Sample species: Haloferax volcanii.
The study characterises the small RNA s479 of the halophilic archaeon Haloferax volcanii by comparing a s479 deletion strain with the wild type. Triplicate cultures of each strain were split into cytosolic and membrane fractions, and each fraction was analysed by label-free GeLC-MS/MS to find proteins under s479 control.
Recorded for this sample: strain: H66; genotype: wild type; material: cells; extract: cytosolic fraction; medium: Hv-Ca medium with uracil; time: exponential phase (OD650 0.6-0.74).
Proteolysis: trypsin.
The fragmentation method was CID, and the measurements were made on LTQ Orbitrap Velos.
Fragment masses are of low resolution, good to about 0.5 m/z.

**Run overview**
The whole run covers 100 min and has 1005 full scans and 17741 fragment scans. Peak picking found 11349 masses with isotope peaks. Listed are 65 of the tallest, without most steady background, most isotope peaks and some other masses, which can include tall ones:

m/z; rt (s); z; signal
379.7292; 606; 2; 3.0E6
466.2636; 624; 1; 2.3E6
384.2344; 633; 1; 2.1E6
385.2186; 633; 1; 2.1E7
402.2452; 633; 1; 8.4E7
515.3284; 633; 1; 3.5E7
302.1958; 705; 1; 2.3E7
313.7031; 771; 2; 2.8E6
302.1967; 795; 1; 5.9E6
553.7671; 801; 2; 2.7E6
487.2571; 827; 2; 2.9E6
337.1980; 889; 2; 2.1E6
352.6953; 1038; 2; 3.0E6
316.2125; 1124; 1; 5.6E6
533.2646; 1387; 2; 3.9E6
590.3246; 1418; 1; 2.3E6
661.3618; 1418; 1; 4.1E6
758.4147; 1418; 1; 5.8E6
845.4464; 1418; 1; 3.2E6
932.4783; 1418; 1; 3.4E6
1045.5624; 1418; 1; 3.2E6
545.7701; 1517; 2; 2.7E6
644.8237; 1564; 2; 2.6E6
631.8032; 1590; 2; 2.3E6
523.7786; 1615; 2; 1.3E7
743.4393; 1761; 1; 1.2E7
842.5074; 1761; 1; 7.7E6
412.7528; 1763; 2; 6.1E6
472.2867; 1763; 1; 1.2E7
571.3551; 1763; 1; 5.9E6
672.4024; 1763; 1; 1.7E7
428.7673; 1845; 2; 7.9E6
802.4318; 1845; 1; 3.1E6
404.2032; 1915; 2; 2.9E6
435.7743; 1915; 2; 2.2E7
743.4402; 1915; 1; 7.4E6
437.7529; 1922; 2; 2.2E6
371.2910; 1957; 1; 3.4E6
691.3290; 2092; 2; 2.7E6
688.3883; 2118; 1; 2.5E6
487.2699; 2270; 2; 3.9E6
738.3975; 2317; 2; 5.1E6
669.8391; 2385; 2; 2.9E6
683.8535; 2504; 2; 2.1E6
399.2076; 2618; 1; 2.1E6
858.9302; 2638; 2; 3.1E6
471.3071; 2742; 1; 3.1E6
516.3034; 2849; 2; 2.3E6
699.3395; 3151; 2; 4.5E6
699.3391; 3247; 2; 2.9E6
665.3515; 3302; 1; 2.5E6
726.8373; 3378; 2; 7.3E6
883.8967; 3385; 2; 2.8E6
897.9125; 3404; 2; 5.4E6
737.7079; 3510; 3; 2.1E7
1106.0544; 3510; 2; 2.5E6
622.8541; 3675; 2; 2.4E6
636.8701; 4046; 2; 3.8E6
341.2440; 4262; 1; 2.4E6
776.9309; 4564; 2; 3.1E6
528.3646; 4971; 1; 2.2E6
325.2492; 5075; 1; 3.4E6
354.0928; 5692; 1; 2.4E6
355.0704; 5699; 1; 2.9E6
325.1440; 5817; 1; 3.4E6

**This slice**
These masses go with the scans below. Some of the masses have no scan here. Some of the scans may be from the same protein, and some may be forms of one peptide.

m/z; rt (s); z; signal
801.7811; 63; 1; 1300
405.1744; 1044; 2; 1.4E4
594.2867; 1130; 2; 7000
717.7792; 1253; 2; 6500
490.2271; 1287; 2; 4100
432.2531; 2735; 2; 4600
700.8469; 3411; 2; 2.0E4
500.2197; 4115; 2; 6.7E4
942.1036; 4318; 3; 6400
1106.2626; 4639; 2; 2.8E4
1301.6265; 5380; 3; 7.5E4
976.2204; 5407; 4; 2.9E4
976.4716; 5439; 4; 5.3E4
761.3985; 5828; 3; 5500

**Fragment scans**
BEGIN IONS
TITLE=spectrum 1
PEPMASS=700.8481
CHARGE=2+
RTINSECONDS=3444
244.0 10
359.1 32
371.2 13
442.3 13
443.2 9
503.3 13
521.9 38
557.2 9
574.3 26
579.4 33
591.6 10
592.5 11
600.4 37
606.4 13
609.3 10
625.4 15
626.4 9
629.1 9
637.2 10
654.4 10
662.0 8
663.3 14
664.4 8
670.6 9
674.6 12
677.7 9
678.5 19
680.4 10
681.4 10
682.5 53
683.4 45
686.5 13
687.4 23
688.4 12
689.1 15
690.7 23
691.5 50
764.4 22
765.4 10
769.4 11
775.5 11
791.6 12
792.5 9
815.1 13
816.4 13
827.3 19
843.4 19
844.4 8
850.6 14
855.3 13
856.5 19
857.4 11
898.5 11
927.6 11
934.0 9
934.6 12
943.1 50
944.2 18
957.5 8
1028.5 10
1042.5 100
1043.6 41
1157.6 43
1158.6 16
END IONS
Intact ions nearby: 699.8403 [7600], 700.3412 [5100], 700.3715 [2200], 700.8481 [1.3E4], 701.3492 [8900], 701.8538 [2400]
Ranked matches:
#1 SGVDPEEIANELK, probability 99%
From: Vitamin B12-dependent ribonucleotide reductase (JK351_13515, A0A8T5CFG5)
Fragment annotation:
  503.3 y4
  574.3 y5
  687.4 y6
  816.4 y7
  1042.5 y9
  521.9 y9++
  1157.6 y10
  579.4 y10++
  629.1 y11++
  244.0 b3
  359.1 b4
  827.3 b8
  898.5 b9
  371.2 y3-H2O
  557.2 y5-NH3 or a6
  691.5 parent-H2O++
  688.4 y6 iso1
  1043.6 y9 iso1
  1158.6 y10 iso1

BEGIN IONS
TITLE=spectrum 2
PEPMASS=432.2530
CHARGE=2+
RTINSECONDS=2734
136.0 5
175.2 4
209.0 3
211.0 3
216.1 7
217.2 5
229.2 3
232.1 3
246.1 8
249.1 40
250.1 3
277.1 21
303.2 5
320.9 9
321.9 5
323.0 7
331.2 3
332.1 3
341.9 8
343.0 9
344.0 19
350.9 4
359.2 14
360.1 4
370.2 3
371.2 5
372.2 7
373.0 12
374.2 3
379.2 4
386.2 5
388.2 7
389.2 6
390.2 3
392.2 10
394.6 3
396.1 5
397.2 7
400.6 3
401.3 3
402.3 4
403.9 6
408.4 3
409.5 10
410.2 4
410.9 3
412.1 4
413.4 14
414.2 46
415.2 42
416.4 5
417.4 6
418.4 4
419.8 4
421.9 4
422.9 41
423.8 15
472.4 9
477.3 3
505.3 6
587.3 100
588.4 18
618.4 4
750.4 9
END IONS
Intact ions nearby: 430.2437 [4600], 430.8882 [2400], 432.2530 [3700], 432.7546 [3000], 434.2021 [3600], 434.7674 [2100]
Ranked matches:
#1 LYDLIAR, probability 99%
From: A-type ATP synthase subunit C (atpC, Q48330)
Fragment annotation:
  175.2 y1
  246.1 y2
  359.2 y3
  472.4 y4
  587.3 y5
  750.4 y6
  277.1 b2
  392.2 b3
  505.3 b4
  618.4 b5
  249.1 a2
  477.3 a4
  422.9 parent-H2O++
  136.0 Y immonium
  360.1 y3 iso1
  588.4 y5 iso1

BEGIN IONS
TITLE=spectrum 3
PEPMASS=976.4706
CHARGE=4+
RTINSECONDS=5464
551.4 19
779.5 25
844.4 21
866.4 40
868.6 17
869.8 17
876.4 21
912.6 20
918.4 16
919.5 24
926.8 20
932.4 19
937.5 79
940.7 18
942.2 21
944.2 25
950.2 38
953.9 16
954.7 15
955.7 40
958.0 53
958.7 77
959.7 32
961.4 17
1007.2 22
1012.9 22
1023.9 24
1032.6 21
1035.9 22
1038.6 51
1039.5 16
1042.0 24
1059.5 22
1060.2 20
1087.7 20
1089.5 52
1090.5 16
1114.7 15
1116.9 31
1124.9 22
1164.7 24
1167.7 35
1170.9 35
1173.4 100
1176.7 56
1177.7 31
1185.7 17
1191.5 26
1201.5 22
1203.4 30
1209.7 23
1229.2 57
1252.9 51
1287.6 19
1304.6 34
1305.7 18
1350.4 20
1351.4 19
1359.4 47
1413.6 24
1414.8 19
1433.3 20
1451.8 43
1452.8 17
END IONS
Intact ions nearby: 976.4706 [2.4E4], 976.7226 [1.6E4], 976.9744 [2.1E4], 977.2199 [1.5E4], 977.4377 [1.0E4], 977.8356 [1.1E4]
Ranked matches:
#1 LYVNINEDEHGEPFELFANIGNSGGFTASFTEALAK selected as M+1, probability 85%
#2 none of these, probability 15%
From: Vitamin B12-dependent ribonucleotide reductase (JK351_13515, A0A8T5CFG5)
Fragment annotation:
  779.5 y7
  866.4 y8
  937.5 y9
  1038.6 y10
  1185.7 y11
  961.4 b8
  1413.6 b12
  1059.5 b18++
  1116.9 b19++
  1173.4 b20++
  1201.5 b21++
  1359.4 b25++
  919.5 y9-H2O or y19-H2O++
  1209.7 b10-H2O or y34+++
  1039.5 y10 iso1
  1414.8 b12 iso1

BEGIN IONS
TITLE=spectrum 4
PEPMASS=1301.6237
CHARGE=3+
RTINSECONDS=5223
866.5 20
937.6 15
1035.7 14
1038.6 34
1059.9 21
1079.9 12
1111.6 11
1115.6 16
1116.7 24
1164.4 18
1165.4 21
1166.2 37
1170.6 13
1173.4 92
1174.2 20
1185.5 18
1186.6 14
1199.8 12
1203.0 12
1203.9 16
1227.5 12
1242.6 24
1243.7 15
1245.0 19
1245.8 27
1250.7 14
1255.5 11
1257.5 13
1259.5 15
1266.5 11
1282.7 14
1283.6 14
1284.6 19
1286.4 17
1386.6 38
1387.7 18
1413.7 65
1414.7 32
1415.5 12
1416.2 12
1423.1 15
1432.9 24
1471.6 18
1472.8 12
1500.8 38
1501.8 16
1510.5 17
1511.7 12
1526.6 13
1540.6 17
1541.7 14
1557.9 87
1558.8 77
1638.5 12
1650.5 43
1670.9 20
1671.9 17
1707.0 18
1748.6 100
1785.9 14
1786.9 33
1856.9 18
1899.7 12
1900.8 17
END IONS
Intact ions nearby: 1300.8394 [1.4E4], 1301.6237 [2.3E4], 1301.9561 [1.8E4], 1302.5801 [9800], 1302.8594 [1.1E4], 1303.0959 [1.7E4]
Ranked matches:
#1 LYVNINEDEHGEPFELFANIGN[Deamidated]SGGFTASFTEALAK, probability 60%
#2 LYVNINEDEHGEPFELFANIGNSGGFTASFTEALAK selected as M+1, probability 25%
#3 LYVNINEDEHGEPFELFAN[Deamidated]IGNSGGFTASFTEALAK, probability 5%
From: Vitamin B12-dependent ribonucleotide reductase (JK351_13515, A0A8T5CFG5)
Fragment annotation for the first candidate:
  866.5 y8
  937.6 y9
  1038.6 y10
  1185.5 y11
  1242.6 y12
  1386.6 y14
  1785.9 y18
  1856.9 y19
  1245.8 y24++
  1471.6 y28++
  1650.5 y31++
  1227.5 b10
  1284.6 b11
  1413.7 b12
  1899.7 b16
  1059.9 b18++
  1116.7 b19++
  1173.4 b20++
  1259.5 b22++
  1282.7 y13-NH3
  1266.5 b11-H2O
  1510.5 b28-H2O++ or b13
  1786.9 b15 or b33++
  1186.6 y11 iso1
  1243.7 y12 iso1
  1283.6 y13-NH3 iso1
  1387.7 y14 iso1
  1414.7 b12 iso1
  1900.8 b16 iso1

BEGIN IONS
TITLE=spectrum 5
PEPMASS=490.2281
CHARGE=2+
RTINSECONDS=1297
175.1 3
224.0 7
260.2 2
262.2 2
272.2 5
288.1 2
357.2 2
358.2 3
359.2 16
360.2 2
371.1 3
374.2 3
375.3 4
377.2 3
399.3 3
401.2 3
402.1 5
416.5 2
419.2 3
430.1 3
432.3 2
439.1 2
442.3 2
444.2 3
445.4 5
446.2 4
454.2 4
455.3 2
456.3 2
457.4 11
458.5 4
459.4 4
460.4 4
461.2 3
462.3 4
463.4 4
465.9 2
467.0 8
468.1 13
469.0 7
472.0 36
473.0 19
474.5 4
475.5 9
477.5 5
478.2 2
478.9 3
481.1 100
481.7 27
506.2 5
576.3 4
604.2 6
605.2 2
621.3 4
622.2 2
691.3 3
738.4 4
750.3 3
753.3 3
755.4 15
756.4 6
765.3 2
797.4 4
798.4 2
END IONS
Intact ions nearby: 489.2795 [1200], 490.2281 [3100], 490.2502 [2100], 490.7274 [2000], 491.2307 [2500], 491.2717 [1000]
Ranked matches:
#1 QTEDFSPR, probability 80%
#2 none of these, probability 20%
From: 2-oxoglutarate synthase subunit KorA (FQA18_15010, A0A558G7X2), if the peptide is right
Fragment annotation:
  175.1 y1
  272.2 y2
  506.2 y4
  750.3 y6
  456.3 b4-H2O
  691.3 b6-NH3
  359.2 b3 or y3
  481.1 parent-H2O++

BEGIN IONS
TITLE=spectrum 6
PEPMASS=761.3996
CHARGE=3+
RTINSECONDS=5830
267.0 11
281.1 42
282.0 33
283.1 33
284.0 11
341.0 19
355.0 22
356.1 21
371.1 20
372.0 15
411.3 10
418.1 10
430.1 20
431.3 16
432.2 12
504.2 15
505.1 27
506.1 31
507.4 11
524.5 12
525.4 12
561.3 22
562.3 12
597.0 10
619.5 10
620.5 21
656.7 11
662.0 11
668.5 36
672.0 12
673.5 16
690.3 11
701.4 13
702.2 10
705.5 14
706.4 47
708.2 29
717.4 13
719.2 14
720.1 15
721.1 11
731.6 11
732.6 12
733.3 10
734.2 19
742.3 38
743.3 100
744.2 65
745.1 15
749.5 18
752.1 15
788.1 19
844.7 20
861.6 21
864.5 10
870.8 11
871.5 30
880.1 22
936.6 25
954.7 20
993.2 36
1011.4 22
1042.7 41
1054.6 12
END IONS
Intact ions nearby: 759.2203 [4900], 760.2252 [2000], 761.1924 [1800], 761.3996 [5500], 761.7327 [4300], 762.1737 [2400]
Ranked matches:
#1 VVVLLAEDTRDEAYFWISR, probability 99%
From: DEAD/DEAH box helicase (JK351_06565, A0A8T5C9U4)
Fragment annotation:
  561.3 y4
  708.2 y5
  871.5 y6
  672.0 y10++
  844.7 y13++
  880.1 y14++
  936.6 y15++
  993.2 y16++
  1042.7 y17++
  411.3 b4
  524.5 b5
  706.4 b13++
  788.1 b14++
  861.6 b15++
  954.7 b16++
  1011.4 b17++
  690.3 y5-H2O
  1054.6 b18++ or y8-NH3

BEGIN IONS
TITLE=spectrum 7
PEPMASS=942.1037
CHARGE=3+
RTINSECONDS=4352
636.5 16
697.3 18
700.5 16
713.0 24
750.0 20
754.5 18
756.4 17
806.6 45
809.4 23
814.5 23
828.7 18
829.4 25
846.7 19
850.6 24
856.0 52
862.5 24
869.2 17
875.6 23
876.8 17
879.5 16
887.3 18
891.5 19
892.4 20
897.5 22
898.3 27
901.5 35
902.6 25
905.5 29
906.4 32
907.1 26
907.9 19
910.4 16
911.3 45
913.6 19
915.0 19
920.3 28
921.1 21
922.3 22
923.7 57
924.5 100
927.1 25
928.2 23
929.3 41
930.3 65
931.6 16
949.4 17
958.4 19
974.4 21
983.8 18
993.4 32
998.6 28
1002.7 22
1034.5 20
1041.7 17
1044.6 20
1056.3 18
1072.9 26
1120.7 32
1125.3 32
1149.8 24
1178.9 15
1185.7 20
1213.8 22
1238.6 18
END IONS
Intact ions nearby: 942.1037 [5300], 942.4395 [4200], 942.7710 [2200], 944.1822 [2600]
Ranked matches: unknown

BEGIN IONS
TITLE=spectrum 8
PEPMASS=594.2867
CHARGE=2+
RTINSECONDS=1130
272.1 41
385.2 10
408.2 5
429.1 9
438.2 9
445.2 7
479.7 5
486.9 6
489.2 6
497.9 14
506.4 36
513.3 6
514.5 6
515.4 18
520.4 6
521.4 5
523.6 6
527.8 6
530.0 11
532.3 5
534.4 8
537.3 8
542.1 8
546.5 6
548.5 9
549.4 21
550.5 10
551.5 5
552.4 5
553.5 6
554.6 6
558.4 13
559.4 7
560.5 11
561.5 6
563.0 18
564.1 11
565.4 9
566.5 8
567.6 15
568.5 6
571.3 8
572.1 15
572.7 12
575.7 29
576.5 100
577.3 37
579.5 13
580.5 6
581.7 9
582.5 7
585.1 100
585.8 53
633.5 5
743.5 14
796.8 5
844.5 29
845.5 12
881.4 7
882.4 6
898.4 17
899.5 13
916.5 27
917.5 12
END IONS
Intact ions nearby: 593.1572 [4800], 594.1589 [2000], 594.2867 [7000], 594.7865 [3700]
Ranked matches:
#1 SAGQTDNEIPR, probability 99%
From: HAD family hydrolase (FQA18_18815, A0A6C0USX1)
Fragment annotation:
  272.1 y2
  385.2 y3
  514.5 y4
  743.5 y6
  844.5 y7
  486.9 y8++
  515.4 y9++
  445.2 b5
  560.5 b6
  916.5 b9
  506.4 y9-H2O++
  898.4 b9-H2O
  532.3 a6
  585.1 parent-H2O++
  845.5 y7 iso1
  917.5 b9 iso1

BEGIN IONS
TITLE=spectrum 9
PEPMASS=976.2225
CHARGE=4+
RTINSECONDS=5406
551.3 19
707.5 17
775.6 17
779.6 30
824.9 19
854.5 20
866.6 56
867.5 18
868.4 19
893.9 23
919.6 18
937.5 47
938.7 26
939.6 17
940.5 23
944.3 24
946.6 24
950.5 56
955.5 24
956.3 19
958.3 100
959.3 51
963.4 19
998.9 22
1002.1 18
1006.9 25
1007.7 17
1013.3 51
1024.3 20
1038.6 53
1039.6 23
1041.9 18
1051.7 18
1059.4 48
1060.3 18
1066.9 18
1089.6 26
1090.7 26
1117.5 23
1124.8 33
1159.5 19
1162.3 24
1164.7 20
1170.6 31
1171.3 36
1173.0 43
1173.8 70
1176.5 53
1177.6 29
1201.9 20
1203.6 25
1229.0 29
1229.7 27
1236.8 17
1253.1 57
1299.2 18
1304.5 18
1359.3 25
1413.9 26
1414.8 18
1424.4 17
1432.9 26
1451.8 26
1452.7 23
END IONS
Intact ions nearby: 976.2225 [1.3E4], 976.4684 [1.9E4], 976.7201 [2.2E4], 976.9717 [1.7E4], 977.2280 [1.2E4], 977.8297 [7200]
Ranked matches:
#1 LYVNINEDEHGEPFELFANIGNSGGFTASFTEALAK, probability 90%
From: Vitamin B12-dependent ribonucleotide reductase (JK351_13515, A0A8T5CFG5)
Fragment annotation:
  779.6 y7
  866.6 y8
  937.5 y9
  1038.6 y10
  1002.1 y20++
  1176.5 y33+++
  1090.7 b9
  1413.9 b12
  707.5 b12++
  893.9 b15++
  950.5 b16++
  1024.3 b17++
  1173.0 b20++
  1201.9 b21++
  1359.3 b25++
  1432.9 b26++
  919.6 y9-H2O or y19-H2O++
  867.5 y8 iso1
  938.7 y9 iso1
  1039.6 y10 iso1
  1414.8 b12 iso1

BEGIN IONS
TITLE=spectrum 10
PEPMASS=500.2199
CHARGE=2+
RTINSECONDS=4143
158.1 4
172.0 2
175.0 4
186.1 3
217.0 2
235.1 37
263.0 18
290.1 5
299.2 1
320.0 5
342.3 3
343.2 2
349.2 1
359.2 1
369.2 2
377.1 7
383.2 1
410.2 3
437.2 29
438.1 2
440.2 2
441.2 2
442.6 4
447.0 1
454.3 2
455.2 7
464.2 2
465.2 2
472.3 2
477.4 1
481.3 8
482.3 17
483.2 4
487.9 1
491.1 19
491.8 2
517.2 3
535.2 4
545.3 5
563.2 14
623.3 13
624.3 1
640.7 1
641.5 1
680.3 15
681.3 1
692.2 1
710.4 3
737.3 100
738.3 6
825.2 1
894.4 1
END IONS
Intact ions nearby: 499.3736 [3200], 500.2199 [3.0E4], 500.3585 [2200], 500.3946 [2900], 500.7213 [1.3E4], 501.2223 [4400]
Ranked matches:
#1 DFGGWFDR, probability 99%
From: Halocyanin domain-containing protein (FQA18_18770, A0A558FTF4)
Fragment annotation:
  175.0 y1
  290.1 y2
  437.2 y3
  623.3 y4
  680.3 y5
  737.3 y6
  442.6 y7++
  263.0 b2
  320.0 b3
  377.1 b4
  563.2 b5
  710.4 b6
  158.1 y1-NH3
  545.3 b5-H2O
  235.1 a2
  535.2 a5
  491.1 parent-H2O++
  438.1 y3 iso1
  624.3 y4 iso1
  681.3 y5 iso1
  738.3 y6 iso1

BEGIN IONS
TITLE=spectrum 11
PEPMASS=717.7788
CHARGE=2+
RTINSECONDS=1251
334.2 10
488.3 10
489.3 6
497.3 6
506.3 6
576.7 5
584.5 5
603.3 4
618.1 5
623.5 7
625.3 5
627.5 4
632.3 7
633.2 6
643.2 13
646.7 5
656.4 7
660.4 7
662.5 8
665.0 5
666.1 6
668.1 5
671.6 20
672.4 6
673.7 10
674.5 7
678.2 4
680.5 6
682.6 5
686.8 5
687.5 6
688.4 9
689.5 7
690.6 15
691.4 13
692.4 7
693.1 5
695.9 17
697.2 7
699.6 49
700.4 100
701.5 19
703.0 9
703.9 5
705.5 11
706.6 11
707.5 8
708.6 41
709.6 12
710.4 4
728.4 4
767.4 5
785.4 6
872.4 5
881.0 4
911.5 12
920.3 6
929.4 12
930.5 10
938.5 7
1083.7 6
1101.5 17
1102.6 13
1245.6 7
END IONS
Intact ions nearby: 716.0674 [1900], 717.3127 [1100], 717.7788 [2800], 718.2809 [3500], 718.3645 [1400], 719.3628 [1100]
Ranked matches: unassigned

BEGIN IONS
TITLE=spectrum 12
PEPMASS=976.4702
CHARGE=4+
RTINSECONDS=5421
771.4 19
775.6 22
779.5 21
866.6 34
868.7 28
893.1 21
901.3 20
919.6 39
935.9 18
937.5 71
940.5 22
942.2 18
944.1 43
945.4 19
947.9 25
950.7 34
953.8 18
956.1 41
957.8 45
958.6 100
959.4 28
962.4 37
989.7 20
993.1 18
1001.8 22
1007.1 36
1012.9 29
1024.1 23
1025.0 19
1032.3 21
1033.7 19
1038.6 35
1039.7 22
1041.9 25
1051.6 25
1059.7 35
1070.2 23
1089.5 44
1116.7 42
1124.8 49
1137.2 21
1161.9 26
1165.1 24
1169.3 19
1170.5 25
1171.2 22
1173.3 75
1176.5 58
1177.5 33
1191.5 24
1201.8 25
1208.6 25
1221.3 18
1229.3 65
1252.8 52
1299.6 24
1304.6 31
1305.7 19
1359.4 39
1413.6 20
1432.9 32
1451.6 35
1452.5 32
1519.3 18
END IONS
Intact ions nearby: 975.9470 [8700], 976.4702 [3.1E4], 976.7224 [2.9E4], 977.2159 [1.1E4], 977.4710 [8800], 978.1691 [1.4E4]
Ranked matches:
#1 LYVNINEDEHGEPFELFANIGNSGGFTASFTEALAK selected as M+1, probability 75%
#2 none of these, probability 25%
From: Vitamin B12-dependent ribonucleotide reductase (JK351_13515, A0A8T5CFG5), if the peptide is right
Fragment annotation:
  779.5 y7
  866.6 y8
  937.5 y9
  1038.6 y10
  1299.6 y13
  893.1 y18++
  1176.5 y33+++
  1413.6 b12
  950.7 b16++
  1024.1 b17++
  1059.7 b18++
  1116.7 b19++
  1173.3 b20++
  1201.8 b21++
  1359.4 b25++
  1432.9 b26++
  1039.7 y10 iso1

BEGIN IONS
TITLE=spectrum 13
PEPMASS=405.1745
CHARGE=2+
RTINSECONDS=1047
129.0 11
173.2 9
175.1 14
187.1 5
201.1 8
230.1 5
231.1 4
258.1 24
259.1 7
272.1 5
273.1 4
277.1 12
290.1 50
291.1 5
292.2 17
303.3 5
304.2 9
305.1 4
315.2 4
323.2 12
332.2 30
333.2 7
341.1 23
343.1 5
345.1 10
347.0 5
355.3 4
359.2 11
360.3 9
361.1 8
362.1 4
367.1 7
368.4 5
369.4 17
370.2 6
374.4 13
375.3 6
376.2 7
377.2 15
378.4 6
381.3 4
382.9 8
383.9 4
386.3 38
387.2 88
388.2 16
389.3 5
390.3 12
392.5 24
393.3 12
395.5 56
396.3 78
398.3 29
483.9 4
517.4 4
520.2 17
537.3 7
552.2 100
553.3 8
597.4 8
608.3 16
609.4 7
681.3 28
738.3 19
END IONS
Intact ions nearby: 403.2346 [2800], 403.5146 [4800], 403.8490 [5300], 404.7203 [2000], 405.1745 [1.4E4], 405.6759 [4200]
Ranked matches:
#1 AGEFDDR, probability 95%
From: A-type ATP synthase subunit C (atpC, Q48330)
Fragment annotation:
  175.1 y1
  290.1 y2
  552.2 y4
  681.3 y5
  341.1 y5++
  738.3 y6
  129.0 b2
  258.1 b3
  520.2 b5
  272.1 y2-H2O
  230.1 a3
  387.2 b4-H2O or y3-H2O
  396.3 parent-H2O++
  553.3 y4 iso1

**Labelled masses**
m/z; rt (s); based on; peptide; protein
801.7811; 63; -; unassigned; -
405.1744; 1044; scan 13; AGEFDDR; atpC
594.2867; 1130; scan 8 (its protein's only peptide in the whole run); SAGQTDNEIPR; HAD family hydrolase (A0A6C0USX1) (rests on one peptide)
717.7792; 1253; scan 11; unassigned; -
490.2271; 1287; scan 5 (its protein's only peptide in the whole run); QTEDFSPR (uncertain); 2-oxoglutarate synthase subunit KorA (A0A558G7X2), if the peptide is right (rests on one peptide)
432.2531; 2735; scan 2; LYDLIAR; atpC
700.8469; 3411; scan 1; SGVDPEEIANELK; Vitamin B12-dependent ribonucleotide reductase (A0A8T5CFG5)
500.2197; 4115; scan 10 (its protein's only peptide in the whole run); DFGGWFDR; Halocyanin domain-containing protein (A0A558FTF4) (rests on one peptide)
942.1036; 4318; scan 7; unassigned; -
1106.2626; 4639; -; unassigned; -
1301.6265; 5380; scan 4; LYVNINEDEHGEPFELFANIGN[Deamidated]SGGFTASFTEALAK (modification uncertain); Vitamin B12-dependent ribonucleotide reductase (A0A8T5CFG5)
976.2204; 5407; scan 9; LYVNINEDEHGEPFELFANIGNSGGFTASFTEALAK; Vitamin B12-dependent ribonucleotide reductase (A0A8T5CFG5)
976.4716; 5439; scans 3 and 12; LYVNINEDEHGEPFELFANIGNSGGFTASFTEALAK selected as M+1; Vitamin B12-dependent ribonucleotide reductase (A0A8T5CFG5)
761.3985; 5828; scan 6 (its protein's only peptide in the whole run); VVVLLAEDTRDEAYFWISR; DEAD/DEAH box helicase (A0A8T5C9U4) (rests on one peptide)

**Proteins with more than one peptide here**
- Scans 1, 3, 4 and 9: 2 peptides of Vitamin B12-dependent ribonucleotide reductase (JK351_13515, A0A8T5CFG5). These scans cover residues 865-900 and 908-920 of its 1033 residues. Scan 12 may belong here too.
- Scans 2 and 13: 2 peptides of A-type ATP synthase subunit C (atpC, Q48330). These scans cover residues 89-95 and 128-134 of its 348 residues.